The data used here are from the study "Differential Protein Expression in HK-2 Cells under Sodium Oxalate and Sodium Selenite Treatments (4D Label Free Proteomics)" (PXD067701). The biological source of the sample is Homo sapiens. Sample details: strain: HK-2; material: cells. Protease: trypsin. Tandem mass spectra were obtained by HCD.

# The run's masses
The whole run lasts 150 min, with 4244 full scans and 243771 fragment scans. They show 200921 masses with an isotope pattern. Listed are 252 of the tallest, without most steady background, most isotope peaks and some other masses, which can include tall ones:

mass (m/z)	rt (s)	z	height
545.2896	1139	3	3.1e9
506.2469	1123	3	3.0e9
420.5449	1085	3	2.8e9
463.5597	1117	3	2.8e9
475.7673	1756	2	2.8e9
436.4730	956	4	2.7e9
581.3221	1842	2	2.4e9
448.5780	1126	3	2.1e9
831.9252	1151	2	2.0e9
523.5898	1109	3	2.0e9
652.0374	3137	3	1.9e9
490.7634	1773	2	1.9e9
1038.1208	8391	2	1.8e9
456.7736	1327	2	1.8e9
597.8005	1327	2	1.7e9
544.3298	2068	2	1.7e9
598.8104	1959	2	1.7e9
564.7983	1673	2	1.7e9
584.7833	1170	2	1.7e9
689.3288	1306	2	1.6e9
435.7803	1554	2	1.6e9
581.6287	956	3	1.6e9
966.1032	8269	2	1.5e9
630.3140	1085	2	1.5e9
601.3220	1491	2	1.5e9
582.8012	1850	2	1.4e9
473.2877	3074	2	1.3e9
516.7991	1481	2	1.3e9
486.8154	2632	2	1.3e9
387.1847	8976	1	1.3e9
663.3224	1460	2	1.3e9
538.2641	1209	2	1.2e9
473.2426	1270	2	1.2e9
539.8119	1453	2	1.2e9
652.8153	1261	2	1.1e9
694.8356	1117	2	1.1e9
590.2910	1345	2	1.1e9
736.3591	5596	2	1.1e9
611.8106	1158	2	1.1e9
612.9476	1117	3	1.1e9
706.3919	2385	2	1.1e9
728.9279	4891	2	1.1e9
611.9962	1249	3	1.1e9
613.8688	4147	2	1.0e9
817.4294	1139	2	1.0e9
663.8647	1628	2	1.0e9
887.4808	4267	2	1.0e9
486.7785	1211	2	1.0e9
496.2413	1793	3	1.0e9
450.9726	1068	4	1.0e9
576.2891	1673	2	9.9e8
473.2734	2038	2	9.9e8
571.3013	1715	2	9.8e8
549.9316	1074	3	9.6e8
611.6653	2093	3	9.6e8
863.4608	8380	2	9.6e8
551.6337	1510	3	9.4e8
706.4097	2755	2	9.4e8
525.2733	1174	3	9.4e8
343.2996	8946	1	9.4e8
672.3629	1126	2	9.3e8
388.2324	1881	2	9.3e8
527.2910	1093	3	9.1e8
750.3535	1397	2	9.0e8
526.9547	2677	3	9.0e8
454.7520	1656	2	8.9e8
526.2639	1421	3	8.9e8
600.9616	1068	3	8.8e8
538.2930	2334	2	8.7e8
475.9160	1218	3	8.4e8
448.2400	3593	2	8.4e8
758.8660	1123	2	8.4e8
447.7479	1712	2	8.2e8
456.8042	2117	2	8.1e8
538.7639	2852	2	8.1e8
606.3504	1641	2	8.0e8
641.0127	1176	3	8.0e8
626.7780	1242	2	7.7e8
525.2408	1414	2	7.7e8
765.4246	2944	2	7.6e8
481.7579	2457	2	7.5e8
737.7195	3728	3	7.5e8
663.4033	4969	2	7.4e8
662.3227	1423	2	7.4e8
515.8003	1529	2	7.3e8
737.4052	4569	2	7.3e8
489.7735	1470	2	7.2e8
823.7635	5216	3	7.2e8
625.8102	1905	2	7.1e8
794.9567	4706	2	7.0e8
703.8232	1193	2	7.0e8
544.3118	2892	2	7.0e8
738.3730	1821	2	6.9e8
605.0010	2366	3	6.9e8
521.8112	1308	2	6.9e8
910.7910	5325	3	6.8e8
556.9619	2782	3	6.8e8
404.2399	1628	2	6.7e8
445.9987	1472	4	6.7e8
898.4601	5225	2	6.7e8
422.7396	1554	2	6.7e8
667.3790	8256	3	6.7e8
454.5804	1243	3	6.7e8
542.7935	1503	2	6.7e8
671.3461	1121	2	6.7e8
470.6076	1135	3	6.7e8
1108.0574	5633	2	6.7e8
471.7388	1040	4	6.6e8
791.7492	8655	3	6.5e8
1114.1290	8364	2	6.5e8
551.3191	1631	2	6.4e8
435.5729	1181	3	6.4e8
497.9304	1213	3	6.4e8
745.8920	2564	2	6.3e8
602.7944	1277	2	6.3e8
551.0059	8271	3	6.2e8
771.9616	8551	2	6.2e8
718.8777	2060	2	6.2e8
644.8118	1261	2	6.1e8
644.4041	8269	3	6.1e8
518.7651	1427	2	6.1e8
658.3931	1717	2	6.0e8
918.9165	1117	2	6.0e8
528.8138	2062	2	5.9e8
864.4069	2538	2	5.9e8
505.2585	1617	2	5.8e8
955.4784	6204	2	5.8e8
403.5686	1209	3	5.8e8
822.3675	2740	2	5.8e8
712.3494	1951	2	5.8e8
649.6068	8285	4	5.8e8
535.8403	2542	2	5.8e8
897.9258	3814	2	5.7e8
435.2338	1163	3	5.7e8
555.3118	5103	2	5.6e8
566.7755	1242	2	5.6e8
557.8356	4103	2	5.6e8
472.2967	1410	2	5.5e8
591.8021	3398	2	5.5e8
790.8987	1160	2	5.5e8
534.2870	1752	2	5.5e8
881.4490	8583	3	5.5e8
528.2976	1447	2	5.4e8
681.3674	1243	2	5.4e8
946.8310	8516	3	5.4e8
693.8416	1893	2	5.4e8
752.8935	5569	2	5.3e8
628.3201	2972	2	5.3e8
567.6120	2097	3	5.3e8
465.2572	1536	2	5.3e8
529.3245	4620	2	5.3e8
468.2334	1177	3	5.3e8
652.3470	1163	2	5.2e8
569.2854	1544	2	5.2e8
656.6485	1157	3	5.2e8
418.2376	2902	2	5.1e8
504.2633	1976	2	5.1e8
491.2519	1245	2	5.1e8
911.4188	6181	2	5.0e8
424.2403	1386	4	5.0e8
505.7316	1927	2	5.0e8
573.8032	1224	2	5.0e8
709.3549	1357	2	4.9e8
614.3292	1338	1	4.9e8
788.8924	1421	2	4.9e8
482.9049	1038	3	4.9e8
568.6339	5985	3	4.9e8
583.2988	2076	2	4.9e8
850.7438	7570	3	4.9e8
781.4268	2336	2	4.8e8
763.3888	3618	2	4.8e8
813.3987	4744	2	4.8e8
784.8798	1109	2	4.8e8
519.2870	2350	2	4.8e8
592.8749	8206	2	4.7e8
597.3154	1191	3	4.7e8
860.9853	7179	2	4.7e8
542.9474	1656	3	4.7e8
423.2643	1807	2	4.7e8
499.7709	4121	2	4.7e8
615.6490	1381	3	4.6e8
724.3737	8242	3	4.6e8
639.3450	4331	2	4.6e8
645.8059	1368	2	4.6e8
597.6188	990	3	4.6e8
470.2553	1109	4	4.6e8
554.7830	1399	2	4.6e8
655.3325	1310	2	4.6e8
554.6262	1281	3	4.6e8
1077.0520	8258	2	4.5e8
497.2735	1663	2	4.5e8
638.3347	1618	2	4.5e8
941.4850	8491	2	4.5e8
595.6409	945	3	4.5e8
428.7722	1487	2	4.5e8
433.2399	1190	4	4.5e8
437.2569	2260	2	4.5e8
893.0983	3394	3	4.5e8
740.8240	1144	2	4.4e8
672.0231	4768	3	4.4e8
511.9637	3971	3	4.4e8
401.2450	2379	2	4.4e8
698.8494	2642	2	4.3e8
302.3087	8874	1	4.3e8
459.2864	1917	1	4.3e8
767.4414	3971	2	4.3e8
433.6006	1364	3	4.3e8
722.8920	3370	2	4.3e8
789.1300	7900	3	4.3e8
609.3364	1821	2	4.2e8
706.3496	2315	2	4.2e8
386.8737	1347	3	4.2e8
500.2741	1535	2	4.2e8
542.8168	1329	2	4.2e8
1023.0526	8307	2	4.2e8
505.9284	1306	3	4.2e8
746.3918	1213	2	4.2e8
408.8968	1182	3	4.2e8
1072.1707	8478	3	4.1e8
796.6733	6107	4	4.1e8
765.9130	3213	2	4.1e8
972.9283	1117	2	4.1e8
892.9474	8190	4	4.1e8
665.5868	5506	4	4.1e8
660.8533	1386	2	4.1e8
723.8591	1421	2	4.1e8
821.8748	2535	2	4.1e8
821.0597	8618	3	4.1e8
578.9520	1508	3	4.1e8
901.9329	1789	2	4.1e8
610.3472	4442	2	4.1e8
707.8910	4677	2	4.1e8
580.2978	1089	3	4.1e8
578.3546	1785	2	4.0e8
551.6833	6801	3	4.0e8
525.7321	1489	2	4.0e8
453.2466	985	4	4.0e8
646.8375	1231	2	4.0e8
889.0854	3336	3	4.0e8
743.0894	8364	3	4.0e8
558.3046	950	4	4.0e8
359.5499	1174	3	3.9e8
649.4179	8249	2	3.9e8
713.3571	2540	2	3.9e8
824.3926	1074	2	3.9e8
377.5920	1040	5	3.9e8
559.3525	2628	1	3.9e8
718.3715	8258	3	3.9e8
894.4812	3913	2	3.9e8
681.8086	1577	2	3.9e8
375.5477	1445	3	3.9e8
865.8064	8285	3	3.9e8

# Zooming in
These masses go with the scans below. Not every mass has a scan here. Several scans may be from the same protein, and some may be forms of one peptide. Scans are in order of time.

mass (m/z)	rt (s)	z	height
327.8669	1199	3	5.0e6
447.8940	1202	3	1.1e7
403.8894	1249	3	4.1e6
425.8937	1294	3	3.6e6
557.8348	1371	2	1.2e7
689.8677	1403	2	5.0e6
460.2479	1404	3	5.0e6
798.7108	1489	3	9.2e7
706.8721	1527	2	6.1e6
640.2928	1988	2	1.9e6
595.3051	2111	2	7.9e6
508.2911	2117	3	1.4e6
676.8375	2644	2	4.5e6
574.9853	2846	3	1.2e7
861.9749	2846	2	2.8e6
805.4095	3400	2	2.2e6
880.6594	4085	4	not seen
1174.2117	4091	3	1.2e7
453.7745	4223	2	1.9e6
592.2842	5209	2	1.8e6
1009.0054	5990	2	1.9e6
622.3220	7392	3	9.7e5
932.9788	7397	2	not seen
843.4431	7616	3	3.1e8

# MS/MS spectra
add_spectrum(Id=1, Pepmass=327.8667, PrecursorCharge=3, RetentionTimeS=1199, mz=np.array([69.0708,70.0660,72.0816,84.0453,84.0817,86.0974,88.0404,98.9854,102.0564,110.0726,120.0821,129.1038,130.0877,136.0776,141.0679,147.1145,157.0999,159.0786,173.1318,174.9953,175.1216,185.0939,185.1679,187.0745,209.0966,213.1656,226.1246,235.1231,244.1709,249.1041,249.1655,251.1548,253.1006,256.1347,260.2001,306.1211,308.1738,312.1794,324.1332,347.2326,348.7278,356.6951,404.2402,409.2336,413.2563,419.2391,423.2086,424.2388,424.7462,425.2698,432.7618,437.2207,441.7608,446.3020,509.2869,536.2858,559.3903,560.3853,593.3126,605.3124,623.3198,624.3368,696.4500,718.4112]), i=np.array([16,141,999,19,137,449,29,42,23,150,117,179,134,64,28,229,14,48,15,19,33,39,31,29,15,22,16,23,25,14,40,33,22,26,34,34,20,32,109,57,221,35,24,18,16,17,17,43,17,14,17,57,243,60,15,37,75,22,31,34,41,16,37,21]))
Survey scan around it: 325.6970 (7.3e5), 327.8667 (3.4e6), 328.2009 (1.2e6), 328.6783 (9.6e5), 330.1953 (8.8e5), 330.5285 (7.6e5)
Likeliest peptide: VGEHLVSIK
Conf.: 99%
Annotated peaks:
147.1145 y1
260.2001 y2
347.2326 y3
446.3020 y4
559.3903 y5
696.4500 y6
348.7278 y6²⁺
441.7608 y8²⁺
157.0999 b2
536.2858 b5
130.0877 y1-NH3
404.2402 y7-H2O²⁺
409.2336 b8-H2O²⁺
129.1038 a2
159.0786 internal GE-CO
187.0745 internal GE
251.1548 internal HL
306.1211 internal GEH-H2O
324.1332 internal GEH
437.2207 internal GEHL
72.0816 Imm-V
84.0453 Imm-E-H2O
84.0817 Imm-K-NH3
86.0974 Imm-L/I
102.0564 Imm-E
110.0726 Imm-H

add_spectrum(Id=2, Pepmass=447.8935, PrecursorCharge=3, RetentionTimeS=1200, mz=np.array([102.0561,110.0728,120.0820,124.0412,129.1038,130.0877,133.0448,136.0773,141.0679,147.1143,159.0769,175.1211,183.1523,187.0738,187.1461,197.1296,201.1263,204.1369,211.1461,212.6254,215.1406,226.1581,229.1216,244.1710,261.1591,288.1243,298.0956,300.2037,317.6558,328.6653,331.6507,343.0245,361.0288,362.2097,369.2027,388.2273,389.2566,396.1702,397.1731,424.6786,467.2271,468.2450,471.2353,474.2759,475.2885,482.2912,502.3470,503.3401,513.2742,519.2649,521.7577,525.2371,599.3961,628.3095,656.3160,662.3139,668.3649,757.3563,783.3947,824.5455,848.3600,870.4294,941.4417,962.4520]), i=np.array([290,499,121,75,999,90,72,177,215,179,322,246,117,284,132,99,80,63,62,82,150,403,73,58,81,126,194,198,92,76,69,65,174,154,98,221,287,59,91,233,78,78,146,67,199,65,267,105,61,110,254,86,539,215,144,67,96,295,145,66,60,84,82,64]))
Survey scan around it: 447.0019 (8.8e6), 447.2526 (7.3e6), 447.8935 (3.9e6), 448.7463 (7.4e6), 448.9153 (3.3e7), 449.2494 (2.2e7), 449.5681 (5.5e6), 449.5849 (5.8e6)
Likeliest peptide: GEITGEVHMPSGK
Conf.: 99%
Annotated peaks:
147.1143 y1
204.1369 y2
388.2273 y4
519.2649 y5
656.3160 y6
328.6653 y6²⁺
471.2353 y9²⁺
521.7577 y10²⁺
187.0738 b2
129.1038 y1-H2O
130.0877 y1-NH3
369.2027 y7-H2O²⁺
159.0769 a2
288.1243 internal TGE
102.0561 Imm-E
110.0728 Imm-H

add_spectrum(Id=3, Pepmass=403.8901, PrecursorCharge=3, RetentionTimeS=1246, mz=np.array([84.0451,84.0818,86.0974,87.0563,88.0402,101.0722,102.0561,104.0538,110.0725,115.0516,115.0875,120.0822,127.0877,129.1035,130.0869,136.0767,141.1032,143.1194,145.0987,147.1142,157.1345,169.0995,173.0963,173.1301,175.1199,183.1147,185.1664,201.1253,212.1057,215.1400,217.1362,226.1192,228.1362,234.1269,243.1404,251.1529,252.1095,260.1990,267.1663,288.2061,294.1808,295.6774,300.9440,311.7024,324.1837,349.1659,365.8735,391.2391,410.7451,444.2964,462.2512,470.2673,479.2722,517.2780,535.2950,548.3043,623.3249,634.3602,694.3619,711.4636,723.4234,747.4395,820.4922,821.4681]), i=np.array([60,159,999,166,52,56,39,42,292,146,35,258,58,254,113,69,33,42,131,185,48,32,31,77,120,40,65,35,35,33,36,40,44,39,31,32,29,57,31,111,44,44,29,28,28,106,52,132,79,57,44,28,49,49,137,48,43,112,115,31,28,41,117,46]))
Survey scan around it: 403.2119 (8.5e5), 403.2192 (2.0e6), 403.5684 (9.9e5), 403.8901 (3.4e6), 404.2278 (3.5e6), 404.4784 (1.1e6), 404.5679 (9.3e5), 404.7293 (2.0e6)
Likeliest peptide: GGPNHIVGSPFK
Conf.: 99%
Annotated peaks:
147.1142 y1
294.1808 y2
391.2391 y3
535.2950 y5
634.3602 y6
747.4395 y7
548.3043 y10²⁺
365.8735 y10³⁺
115.0516 b2
212.1057 b3
129.1035 y1-H2O
130.0869 y1-NH3
517.2780 y5-H2O
87.0563 a2
251.1529 internal HI
252.1095 internal NH
349.1659 internal PNH
462.2512 internal PNHI
84.0818 Imm-K-NH3
86.0974 Imm-L/I
110.0725 Imm-H
120.0822 Imm-F

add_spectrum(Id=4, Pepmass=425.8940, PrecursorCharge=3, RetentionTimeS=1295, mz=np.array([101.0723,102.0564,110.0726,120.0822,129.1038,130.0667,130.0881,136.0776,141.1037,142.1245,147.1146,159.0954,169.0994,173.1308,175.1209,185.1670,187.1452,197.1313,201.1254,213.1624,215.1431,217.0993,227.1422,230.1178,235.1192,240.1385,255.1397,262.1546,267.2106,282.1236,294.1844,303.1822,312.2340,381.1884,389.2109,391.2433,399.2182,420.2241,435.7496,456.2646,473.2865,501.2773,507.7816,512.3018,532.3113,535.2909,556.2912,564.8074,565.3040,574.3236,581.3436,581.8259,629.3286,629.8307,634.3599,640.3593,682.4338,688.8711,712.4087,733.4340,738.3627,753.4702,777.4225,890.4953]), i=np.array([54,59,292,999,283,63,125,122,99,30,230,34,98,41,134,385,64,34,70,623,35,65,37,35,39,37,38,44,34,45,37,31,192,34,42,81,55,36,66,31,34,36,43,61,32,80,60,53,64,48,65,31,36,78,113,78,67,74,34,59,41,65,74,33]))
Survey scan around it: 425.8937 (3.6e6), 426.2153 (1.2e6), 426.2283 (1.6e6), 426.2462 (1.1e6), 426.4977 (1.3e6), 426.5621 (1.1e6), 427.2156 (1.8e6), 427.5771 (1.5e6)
Likeliest peptide: FNGSHVVGSPFK
Conf.: 98%
Annotated peaks:
147.1146 y1
294.1844 y2
391.2433 y3
535.2909 y5
634.3599 y6
733.4340 y7
435.7496 y8²⁺
507.7816 y10²⁺
564.8074 y11²⁺
129.1038 y1-H2O
130.0881 y1-NH3
556.2912 y11-NH3²⁺
282.1236 internal GSH
110.0726 Imm-H
120.0822 Imm-F
565.3040 y11²⁺+i

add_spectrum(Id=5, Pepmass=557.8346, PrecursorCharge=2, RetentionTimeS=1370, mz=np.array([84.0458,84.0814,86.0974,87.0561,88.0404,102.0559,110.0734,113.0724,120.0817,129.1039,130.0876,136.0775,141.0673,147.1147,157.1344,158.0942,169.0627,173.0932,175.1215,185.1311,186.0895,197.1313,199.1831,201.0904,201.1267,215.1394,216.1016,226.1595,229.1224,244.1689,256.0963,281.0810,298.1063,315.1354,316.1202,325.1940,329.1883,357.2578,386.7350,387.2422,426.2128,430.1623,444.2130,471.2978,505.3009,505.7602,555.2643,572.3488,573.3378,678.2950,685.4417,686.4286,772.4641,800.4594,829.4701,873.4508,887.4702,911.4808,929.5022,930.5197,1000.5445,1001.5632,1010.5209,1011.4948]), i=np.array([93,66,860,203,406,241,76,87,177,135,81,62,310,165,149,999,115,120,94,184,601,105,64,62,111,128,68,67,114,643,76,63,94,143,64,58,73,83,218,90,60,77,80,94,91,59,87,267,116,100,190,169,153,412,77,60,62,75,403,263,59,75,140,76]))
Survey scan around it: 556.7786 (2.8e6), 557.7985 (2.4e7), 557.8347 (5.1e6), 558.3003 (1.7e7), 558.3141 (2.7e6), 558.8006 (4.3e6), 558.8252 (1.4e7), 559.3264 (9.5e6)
Likeliest peptide: LATGPGIASTVK
Conf.: 99%
Annotated peaks:
147.1147 y1
505.3009 y5
772.4641 y8
386.7350 y8²⁺
829.4701 y9
930.5197 y10
1001.5632 y11
185.1311 b2
129.1039 y1-H2O
130.0876 y1-NH3
325.1940 b4-H2O
157.1344 a2
84.0814 Imm-K-NH3
86.0974 Imm-L/I

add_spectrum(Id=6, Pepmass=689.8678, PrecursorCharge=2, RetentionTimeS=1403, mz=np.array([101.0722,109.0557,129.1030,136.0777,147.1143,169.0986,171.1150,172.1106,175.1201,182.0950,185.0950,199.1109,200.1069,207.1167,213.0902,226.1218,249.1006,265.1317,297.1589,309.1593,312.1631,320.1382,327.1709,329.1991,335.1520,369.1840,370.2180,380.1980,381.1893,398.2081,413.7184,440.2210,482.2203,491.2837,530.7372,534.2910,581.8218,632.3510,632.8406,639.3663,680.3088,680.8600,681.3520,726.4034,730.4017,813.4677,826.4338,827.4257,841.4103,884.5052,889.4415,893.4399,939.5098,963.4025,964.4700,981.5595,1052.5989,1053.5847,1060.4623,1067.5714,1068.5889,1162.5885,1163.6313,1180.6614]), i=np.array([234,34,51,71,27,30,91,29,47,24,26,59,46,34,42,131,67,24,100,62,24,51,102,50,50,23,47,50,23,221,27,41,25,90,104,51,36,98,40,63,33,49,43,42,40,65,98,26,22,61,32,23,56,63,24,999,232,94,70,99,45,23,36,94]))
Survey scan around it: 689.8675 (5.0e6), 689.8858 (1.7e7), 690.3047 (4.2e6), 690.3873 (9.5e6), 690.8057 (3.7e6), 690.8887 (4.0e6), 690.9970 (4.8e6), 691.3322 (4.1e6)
Likeliest peptide: DPVGAIHNAESLR
Conf.: 90%
Annotated peaks:
175.1201 y1
826.4338 y7
413.7184 y7²⁺
939.5098 y8
1067.5714 y10
534.2910 y10²⁺
632.3510 y12²⁺
213.0902 b2
312.1631 b3
369.1840 b4
440.2210 b5
185.0950 a2
680.8600 prec-H2O²⁺
681.3520 prec-NH3²⁺

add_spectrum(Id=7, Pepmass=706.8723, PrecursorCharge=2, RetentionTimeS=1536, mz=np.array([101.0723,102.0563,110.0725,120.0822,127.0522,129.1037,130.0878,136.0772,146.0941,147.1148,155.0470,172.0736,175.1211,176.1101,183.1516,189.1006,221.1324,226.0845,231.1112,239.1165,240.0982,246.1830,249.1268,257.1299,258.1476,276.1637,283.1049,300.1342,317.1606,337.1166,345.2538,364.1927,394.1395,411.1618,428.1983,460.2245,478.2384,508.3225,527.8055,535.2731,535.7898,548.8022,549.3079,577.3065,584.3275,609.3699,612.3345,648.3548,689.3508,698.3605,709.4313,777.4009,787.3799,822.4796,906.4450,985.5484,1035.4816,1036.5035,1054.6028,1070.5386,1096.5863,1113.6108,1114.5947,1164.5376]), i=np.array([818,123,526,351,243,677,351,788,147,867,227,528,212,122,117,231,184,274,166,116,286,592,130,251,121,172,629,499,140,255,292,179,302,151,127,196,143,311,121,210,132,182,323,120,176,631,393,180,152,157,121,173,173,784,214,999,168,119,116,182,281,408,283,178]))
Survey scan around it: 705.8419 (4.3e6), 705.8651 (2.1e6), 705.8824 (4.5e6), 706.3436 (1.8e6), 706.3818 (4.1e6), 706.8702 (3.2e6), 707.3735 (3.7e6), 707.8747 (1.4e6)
Likeliest peptide: GNQQYNVTYVVK
Conf.: 99%
Annotated peaks:
147.1148 y1
246.1830 y2
345.2538 y3
508.3225 y4
609.3699 y5
822.4796 y7
985.5484 y8
1113.6108 y9
172.0736 b2
300.1342 b3
428.1983 b4
129.1037 y1-H2O
130.0878 y1-NH3
1096.5863 y9-NH3
548.8022 y9-NH3²⁺
612.3345 y10-H2O²⁺
155.0470 b2-NH3
283.1049 b3-NH3
411.1618 b4-NH3
698.3605 prec-NH3²⁺
257.1299 internal QQ
364.1927 internal VTY
478.2384 internal YNVT
101.0723 Imm-Q
136.0772 Imm-Y

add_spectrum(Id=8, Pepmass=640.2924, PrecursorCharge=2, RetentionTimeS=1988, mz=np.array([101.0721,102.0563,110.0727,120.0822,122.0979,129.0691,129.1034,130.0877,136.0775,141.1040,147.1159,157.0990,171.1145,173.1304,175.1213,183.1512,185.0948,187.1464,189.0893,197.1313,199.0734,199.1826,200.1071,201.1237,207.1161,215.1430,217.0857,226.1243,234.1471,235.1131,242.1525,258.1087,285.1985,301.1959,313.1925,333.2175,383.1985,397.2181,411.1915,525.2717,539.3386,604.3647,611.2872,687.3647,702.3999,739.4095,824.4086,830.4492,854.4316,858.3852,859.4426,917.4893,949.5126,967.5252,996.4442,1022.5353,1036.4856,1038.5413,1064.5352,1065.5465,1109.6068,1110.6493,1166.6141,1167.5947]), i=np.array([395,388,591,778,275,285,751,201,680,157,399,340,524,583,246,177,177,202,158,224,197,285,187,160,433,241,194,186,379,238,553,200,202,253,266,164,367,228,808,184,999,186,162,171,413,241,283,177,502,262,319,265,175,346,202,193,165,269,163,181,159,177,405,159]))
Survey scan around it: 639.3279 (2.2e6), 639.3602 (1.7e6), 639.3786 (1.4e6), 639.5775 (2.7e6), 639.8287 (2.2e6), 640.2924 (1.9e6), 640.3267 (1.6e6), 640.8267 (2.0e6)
Likeliest peptide: ESENDWWVSK
Conf.: 40%
Annotated peaks:
234.1471 y2
333.2175 y3
217.0857 b2
129.1034 y1-H2O
130.0877 y1-NH3
687.3647 y5-H2O
199.0734 b2-H2O
102.0563 a1
189.0893 a2

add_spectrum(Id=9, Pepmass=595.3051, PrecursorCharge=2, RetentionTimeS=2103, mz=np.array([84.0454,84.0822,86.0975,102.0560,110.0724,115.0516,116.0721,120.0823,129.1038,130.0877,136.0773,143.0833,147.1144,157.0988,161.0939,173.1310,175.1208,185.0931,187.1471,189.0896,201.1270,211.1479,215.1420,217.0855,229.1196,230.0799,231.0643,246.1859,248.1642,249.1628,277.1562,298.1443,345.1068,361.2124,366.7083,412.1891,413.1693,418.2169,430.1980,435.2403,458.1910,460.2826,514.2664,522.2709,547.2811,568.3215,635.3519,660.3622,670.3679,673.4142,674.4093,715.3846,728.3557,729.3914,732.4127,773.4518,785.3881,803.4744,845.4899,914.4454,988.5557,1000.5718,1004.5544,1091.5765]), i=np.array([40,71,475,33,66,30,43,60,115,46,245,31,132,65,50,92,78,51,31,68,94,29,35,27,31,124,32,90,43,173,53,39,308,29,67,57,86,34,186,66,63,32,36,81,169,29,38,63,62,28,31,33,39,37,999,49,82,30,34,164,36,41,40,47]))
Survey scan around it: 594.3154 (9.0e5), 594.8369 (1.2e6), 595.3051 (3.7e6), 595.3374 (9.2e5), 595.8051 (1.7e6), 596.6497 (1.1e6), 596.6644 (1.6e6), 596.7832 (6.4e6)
Likeliest peptide: GGDDIPLSPYR
Conf.: 99%
Annotated peaks:
175.1208 y1
435.2403 y3
522.2709 y4
635.3519 y5
732.4127 y6
366.7083 y6²⁺
845.4899 y7
115.0516 b2
230.0799 b3
345.1068 b4
458.1910 b5
418.2169 y3-NH3
715.3846 y6-NH3
430.1980 a5
157.0988 internal SP-CO
173.1310 internal LS-CO
185.0931 internal SP
201.1270 internal LS
211.1479 internal IP
229.1196 internal DI
231.0643 internal DD
86.0975 Imm-L/I
136.0773 Imm-Y

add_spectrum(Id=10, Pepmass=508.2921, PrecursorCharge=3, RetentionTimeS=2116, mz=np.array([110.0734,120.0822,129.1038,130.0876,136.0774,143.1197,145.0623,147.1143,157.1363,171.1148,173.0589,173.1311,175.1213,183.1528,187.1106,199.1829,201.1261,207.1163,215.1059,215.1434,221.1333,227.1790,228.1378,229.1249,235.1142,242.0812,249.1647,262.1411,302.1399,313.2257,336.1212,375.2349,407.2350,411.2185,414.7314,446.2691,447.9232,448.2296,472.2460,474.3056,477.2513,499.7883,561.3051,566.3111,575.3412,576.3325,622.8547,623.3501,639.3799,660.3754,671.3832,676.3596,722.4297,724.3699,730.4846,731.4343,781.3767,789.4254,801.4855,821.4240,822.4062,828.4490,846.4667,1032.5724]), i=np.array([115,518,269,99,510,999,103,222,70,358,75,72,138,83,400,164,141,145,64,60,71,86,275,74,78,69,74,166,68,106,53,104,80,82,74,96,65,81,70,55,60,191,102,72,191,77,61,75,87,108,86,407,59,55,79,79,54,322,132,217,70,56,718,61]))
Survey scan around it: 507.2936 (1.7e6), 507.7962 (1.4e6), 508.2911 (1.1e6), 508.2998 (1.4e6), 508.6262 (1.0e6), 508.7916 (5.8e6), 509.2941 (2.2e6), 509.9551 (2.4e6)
Likeliest peptide: FTNKPNVFTVVTR
Conf.: 75%
Annotated peaks:
175.1213 y1
375.2349 y3
474.3056 y4
575.3412 y5
722.4297 y6
1032.5724 y9
120.0822 Imm-F

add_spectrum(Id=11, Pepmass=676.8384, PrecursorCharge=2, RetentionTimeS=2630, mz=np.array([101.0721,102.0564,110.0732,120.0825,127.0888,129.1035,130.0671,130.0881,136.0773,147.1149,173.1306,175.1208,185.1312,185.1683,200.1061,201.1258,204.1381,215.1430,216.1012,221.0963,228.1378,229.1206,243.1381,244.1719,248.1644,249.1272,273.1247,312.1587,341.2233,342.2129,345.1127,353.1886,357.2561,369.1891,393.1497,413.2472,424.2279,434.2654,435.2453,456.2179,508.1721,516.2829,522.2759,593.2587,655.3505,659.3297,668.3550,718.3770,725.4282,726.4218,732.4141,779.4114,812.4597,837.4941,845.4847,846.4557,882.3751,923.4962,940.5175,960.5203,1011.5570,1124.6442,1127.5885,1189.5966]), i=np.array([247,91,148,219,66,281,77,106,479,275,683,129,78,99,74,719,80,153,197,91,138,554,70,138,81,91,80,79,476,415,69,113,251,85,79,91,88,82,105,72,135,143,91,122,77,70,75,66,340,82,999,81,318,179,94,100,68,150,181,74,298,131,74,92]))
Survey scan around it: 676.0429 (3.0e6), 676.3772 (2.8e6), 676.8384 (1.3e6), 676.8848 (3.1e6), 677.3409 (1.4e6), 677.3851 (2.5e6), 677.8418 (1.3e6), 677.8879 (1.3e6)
Relative to scan 9, the neutral mass is about 163.07 Da heavier. Recurring here: scan 9's y1, y3, y4, y6 and y7. Moved by the same mass: that scan's b3 to 393.1497 (b4 here), b4 to 508.1721 (b5 here).
Likeliest peptide: YGGDDIPLSPYR
Conf.: 99%
Annotated peaks:
175.1208 y1
435.2453 y3
522.2759 y4
732.4141 y6
845.4847 y7
960.5203 y8
1189.5966 y11
221.0963 b2
393.1497 b4
508.1721 b5
136.0773 Imm-Y

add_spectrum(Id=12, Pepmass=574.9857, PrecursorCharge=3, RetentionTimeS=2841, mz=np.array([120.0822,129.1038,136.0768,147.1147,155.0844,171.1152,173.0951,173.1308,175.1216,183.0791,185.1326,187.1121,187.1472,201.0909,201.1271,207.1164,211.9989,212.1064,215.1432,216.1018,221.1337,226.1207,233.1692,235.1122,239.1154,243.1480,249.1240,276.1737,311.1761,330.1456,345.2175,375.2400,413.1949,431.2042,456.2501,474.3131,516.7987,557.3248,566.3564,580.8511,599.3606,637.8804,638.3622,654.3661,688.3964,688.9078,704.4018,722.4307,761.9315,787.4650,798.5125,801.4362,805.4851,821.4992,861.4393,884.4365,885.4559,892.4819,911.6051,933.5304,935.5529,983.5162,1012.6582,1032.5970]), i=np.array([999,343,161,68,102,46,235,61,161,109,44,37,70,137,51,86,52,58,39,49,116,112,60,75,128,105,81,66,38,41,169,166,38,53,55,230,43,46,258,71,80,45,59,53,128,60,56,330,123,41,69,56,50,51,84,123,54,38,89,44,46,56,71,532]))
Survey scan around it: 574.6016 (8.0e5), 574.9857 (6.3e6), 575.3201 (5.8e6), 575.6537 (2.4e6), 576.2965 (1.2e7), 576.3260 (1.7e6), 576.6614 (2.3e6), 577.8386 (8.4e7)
Likeliest peptide: EAFTNKPNVFTVVTR
Conf.: 99%
Annotated peaks:
175.1216 y1
276.1737 y2
375.2400 y3
474.3131 y4
722.4307 y6
821.4992 y7
935.5529 y8
1032.5970 y9
516.7987 y9²⁺
580.8511 y10²⁺
637.8804 y11²⁺
688.3964 y12²⁺
761.9315 y13²⁺
201.0909 b2
183.0791 b2-H2O
330.1456 b3-H2O
884.4365 b8-H2O
983.5162 b9-H2O
173.0951 a2
173.1308 internal TV-CO
201.1271 internal TV
212.1064 internal PN
216.1018 internal TN
243.1480 internal NK
311.1761 internal PNV
120.0822 Imm-F

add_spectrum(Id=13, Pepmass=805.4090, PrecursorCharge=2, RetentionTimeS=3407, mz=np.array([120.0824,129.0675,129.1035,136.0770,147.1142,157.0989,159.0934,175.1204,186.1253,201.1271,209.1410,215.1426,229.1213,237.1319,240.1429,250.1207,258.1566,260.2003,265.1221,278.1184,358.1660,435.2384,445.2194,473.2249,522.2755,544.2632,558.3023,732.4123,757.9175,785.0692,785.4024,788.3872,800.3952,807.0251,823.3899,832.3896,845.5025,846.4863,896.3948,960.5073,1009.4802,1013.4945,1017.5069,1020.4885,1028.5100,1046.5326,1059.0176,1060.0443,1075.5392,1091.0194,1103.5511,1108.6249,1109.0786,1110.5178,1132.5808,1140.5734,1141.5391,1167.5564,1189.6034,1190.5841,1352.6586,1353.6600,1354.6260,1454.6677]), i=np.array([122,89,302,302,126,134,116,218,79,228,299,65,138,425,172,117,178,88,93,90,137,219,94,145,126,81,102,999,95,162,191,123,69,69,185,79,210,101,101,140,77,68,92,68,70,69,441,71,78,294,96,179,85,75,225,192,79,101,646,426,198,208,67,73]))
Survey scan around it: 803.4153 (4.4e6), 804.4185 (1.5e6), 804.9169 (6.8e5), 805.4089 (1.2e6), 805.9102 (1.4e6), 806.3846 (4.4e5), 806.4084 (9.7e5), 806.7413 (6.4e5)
Compared with scan 11, the neutral mass is about 257.14 Da heavier. Recurring here: scan 11's y1, y3, y4, y6, y7, y8 and y11.
Likeliest peptide: GVTYGGDDIPLSPYR
Conf.: 99%
Annotated peaks:
175.1204 y1
435.2384 y3
522.2755 y4
732.4123 y6
845.5025 y7
960.5073 y8
1075.5392 y9
1132.5808 y10
1189.6034 y11
1352.6586 y12
157.0989 b2
129.1035 a2
278.1184 internal YGG
558.3023 internal PLSPY
136.0770 Imm-Y
1353.6600 y12+i

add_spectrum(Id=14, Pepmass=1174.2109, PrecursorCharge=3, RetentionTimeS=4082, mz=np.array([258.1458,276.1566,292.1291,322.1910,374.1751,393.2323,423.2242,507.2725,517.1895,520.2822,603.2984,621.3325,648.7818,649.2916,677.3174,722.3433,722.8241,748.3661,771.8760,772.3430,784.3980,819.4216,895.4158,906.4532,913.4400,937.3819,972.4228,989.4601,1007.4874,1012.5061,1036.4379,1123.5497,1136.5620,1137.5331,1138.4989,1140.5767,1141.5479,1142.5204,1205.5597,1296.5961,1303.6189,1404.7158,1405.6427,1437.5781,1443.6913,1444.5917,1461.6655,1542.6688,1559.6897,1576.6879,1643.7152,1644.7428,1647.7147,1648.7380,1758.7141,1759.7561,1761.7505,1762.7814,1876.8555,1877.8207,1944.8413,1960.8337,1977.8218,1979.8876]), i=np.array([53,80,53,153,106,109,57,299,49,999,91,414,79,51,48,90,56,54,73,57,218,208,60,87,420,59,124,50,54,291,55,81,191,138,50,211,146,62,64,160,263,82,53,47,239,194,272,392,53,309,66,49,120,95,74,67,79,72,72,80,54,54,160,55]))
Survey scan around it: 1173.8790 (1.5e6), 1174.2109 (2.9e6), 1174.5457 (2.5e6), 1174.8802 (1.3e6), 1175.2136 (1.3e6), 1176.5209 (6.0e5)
Likeliest peptide: AHIANPSGASTEC[Carbamidomethyl]FVTDNADGTYQVEYTPFEK via the M+1 peak
Conf.: 65%
Lower-ranked matches: AHIANPSGASTEC[Carbamidomethyl]FVTDN[Deamidated]ADGTYQVEYTPFEK [5%]
Deamidation and a 13C precursor both add about 1 Da.
Annotated peaks under the best match:
276.1566 y2
423.2242 y3
520.2822 y4
621.3325 y5
784.3980 y6
913.4400 y7
1012.5061 y8
1140.5767 y9
1303.6189 y10
1461.6655 y12
1576.6879 y13
1876.8555 y16
989.4601 y17²⁺
322.1910 b3
393.2323 b4
507.2725 b5
748.3661 b8
819.4216 b9
906.4532 b10
1007.4874 b11
1136.5620 b12
1296.5961 b13
648.7818 b13²⁺
771.8760 b15²⁺
972.4228 b19²⁺
258.1458 y2-H2O
895.4158 y7-H2O
1123.5497 y9-NH3
1443.6913 y12-H2O
722.3433 y12-H2O²⁺
722.8241 y12-NH3²⁺
1559.6897 y13-NH3
1960.8337 y17-NH3
1647.7147 y30-NH3²⁺
374.1751 internal PFE

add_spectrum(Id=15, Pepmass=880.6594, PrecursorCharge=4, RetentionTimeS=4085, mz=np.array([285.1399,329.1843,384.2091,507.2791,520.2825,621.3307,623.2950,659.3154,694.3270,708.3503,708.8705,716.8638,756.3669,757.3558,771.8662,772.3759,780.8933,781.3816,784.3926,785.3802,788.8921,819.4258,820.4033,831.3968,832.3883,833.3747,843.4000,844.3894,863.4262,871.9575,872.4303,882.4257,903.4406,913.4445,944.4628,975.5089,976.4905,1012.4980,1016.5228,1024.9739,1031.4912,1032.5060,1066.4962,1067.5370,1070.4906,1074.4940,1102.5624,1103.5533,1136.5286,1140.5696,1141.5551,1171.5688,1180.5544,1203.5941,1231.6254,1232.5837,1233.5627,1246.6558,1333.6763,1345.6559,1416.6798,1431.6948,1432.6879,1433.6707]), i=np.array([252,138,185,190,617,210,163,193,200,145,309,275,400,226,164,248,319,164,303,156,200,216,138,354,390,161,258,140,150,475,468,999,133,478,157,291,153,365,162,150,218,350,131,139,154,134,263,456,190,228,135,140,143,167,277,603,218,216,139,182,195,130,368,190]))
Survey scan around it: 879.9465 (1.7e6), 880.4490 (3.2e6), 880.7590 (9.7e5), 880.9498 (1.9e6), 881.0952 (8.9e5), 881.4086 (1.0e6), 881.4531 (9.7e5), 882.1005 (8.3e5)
Likeliest peptide: AHIANPSGASTEC[Carbamidomethyl]FVTDNADGTYQVEYTPFEK
Conf.: 90%
Annotated peaks:
520.2825 y4
621.3307 y5
784.3926 y6
913.4445 y7
1012.4980 y8
1140.5696 y9
507.2791 b5
819.4258 b9
1136.5286 b12
771.8662 b15²⁺
694.3270 y11-NH3²⁺

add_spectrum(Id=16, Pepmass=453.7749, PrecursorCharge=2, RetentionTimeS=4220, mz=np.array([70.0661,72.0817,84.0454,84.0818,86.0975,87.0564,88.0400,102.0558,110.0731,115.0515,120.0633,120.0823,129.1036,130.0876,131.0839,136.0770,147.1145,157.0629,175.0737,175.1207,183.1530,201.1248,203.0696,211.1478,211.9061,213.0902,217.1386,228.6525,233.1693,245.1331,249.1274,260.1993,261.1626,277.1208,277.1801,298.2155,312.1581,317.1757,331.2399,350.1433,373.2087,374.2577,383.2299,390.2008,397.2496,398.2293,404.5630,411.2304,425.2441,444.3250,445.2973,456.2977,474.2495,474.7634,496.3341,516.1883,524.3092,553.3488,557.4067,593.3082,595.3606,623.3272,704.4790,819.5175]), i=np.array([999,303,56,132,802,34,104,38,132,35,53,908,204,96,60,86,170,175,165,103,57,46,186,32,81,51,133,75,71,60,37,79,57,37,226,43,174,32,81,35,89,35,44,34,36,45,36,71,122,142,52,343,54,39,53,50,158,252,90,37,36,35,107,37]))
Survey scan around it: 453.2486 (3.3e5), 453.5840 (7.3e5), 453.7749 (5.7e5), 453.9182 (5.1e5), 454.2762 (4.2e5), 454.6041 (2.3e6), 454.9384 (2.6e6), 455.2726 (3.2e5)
Likeliest peptide: SDFILALK
Conf.: 95%
Annotated peaks:
147.1145 y1
260.1993 y2
331.2399 y3
444.3250 y4
557.4067 y5
704.4790 y6
819.5175 y7
203.0696 b2
350.1433 b3
129.1036 y1-H2O
130.0876 y1-NH3
175.0737 a2
298.2155 internal ILA
84.0818 Imm-K-NH3
86.0975 Imm-L/I
88.0400 Imm-D
120.0823 Imm-F

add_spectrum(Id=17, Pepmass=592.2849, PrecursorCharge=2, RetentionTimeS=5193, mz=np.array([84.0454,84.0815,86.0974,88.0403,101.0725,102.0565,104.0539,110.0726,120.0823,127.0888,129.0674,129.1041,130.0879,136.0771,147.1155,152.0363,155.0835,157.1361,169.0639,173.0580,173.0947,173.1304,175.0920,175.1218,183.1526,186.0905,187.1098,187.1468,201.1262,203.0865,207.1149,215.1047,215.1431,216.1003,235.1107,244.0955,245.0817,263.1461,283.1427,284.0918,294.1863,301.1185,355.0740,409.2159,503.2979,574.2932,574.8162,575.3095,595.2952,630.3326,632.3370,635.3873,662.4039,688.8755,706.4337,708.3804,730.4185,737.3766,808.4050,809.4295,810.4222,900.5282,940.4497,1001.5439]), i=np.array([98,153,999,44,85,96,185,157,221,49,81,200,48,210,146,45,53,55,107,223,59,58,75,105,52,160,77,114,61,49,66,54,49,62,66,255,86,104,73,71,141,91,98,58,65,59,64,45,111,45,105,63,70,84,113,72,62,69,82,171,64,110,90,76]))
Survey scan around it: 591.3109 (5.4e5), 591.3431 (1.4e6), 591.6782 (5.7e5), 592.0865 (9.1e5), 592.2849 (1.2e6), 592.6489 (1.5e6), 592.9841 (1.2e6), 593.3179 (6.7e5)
Likeliest peptide: DGAMTIWDFK
Conf.: 99%
Annotated peaks:
147.1155 y1
294.1863 y2
409.2159 y3
595.2952 y4
708.3804 y5
809.4295 y6
173.0580 b2
244.0955 b3
129.1041 y1-H2O
130.0879 y1-NH3
88.0403 a1
216.1003 a3
101.0725 internal GA-CO
129.0674 internal GA
175.0920 internal AM-CO
187.1468 internal TI-CO
203.0865 internal AM
215.1431 internal TI
84.0815 Imm-K-NH3
86.0974 Imm-L/I
104.0539 Imm-M
120.0823 Imm-F

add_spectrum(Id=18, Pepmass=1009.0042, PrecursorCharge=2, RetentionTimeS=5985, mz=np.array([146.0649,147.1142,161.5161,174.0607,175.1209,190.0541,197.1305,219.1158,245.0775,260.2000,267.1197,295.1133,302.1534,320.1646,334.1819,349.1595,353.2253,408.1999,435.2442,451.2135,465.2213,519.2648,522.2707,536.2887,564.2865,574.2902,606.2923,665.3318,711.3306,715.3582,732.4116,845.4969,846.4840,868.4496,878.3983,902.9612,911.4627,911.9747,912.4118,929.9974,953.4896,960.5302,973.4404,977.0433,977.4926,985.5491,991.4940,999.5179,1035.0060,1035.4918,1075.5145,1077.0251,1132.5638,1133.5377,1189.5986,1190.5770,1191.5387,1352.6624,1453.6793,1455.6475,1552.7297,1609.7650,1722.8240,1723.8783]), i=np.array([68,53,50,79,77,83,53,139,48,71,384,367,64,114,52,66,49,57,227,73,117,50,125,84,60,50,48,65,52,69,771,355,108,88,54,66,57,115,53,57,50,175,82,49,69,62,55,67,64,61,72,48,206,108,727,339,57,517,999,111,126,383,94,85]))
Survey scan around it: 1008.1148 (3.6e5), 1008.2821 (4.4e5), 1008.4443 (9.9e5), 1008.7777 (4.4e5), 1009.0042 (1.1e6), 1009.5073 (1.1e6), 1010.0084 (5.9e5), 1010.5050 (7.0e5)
Compared with scan 13, the neutral mass is about 407.19 Da heavier. Shared peaks include scan 13's y1, y3, y4, y6, y7, y10, y11 and y12. Moved by the same mass: that scan's b2 to 564.2865 (b5 here).
Likeliest peptide: YMIGVTYGGDDIPLSPYR
Conf.: 99%
Annotated peaks:
175.1209 y1
435.2442 y3
522.2707 y4
732.4116 y6
845.4969 y7
960.5302 y8
1132.5638 y10
1189.5986 y11
1352.6624 y12
295.1133 b2
408.1999 b3
465.2213 b4
564.2865 b5
665.3318 b6
267.1197 a2

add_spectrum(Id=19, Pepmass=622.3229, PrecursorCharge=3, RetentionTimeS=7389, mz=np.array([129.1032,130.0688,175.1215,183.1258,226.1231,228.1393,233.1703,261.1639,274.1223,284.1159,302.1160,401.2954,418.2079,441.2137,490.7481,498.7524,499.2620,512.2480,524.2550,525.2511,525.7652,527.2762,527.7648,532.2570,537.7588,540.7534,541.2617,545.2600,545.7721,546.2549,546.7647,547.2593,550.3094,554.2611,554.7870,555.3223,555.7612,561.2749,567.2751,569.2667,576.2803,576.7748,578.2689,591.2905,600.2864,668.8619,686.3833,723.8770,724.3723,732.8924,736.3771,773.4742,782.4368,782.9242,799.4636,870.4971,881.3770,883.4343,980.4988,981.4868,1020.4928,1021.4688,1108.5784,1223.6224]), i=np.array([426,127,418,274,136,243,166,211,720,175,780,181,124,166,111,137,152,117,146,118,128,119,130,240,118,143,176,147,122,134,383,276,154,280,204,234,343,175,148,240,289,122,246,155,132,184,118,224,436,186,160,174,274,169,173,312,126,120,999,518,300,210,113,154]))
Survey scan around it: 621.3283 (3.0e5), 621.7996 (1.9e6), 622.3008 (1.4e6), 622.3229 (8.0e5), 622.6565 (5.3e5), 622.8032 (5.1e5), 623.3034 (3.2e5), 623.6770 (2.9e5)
Likeliest peptide: DWVQLDKPFADFIDR
Conf.: 99%
Annotated peaks:
175.1215 y1
550.3094 y4
736.3771 y6
883.4343 y7
980.4988 y8
490.7481 y8²⁺
1108.5784 y9
554.7870 y9²⁺
1223.6224 y10
668.8619 y11²⁺
732.8924 y12²⁺
302.1160 b2
723.8770 y12-H2O²⁺
724.3723 y12-NH3²⁺
274.1223 a2
578.2689 internal PFADF

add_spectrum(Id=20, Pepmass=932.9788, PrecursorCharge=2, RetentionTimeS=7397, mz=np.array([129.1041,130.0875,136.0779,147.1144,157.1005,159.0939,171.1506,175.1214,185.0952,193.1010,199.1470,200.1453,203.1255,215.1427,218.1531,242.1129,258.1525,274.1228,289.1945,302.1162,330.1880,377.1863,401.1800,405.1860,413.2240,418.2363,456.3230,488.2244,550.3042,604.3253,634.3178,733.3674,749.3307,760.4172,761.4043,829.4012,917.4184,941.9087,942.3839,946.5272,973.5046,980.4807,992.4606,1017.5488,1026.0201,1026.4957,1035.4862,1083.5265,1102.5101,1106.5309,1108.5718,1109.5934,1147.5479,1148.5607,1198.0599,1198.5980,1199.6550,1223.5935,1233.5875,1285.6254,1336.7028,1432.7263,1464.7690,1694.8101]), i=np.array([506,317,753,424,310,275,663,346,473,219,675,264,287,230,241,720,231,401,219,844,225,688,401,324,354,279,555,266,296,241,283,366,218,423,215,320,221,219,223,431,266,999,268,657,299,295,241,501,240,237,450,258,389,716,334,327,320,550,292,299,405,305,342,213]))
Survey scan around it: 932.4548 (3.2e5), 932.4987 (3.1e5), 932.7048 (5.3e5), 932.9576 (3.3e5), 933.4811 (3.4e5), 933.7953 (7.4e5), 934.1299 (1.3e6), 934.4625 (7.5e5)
Same neutral mass as scan 19, at another charge and at about the same time. Shared peaks include that scan's b2, y1, y4, y8 and y9.
Likeliest peptide: DWVQLDKPFADFIDR
Conf.: 99%
Annotated peaks:
175.1214 y1
550.3042 y4
980.4807 y8
1108.5718 y9
1223.5935 y10
1336.7028 y11
1464.7690 y12
302.1162 b2
401.1800 b3
274.1228 a2
159.0939 Imm-W

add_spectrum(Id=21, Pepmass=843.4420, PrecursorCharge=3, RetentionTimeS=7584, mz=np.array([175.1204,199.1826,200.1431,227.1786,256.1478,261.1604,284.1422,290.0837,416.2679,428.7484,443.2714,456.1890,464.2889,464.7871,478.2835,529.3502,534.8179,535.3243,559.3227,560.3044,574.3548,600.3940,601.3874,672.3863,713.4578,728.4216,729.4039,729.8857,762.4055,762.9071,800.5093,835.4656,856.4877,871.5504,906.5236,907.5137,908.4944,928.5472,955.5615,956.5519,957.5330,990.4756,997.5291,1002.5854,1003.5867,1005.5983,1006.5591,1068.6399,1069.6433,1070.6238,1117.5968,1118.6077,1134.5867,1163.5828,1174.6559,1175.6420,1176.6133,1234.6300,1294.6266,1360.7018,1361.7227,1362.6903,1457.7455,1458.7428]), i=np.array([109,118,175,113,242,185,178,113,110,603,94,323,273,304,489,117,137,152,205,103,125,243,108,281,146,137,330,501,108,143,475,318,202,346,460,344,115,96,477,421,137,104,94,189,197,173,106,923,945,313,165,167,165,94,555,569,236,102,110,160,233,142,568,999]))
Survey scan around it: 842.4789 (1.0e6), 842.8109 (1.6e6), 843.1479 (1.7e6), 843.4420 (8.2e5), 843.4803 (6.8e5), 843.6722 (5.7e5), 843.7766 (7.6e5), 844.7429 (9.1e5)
Likeliest peptide: unknown

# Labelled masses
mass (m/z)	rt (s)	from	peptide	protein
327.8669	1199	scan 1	VGEHLVSIK	FLNB
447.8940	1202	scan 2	GEITGEVHMPSGK	FLNB
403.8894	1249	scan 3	GGPNHIVGSPFK	FLNB
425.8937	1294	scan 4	FNGSHVVGSPFK	FLNB
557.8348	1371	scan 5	LATGPGIASTVK	FLNB
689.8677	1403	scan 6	DPVGAIHNAESLR	BCS1L
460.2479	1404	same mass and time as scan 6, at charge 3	DPVGAIHNAESLR	BCS1L
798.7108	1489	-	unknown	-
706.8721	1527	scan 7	GNQQYNVTYVVK	FLNB
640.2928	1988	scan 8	ESENDWWVSK (only a guess)	ARPC1A, if the peptide is right
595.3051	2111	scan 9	GGDDIPLSPYR	FLNB
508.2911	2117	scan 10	FTNKPNVFTVVTR (uncertain)	FLNB, if the peptide is right
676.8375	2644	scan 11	YGGDDIPLSPYR	FLNB
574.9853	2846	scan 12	EAFTNKPNVFTVVTR	FLNB
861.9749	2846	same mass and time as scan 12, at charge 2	EAFTNKPNVFTVVTR	FLNB
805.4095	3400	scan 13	GVTYGGDDIPLSPYR	FLNB
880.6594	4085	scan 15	AHIANPSGASTEC[Carbamidomethyl]FVTDNADGTYQVEYTPFEK	FLNB
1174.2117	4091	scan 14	AHIANPSGASTEC[Carbamidomethyl]FVTDNADGTYQVEYTPFEK via the M+1 peak (uncertain)	FLNB, if the peptide is right
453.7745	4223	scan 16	SDFILALK	BCS1L
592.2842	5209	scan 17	DGAMTIWDFK	ARPC1A
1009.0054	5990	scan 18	YMIGVTYGGDDIPLSPYR	FLNB
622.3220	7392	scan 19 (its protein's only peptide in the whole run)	DWVQLDKPFADFIDR	PLD1 (rests on one peptide)
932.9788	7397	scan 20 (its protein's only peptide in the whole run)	DWVQLDKPFADFIDR	PLD1 (rests on one peptide)
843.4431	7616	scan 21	unknown	-

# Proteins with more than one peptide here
- Scans 1, 2, 3, 4, 5, 7, 9, 11, 12, 13, 15 and 18: 12 peptides of Filamin-B (FLNB, O75369). These scans cover residues 1268-1299, 1340-1354, 1588-1605, 1618-1629, 1758-1770, 1971-1979, 2361-2372, 2457-2468 and 2565-2576 of its 2602 residues. Scans 10 and 14 may belong here too.
- Scans 6 and 16: 2 peptides of Mitochondrial chaperone BCS1 (BCS1L, Q9Y276). These scans cover residues 4-11 and 406-418 of its 419 residues.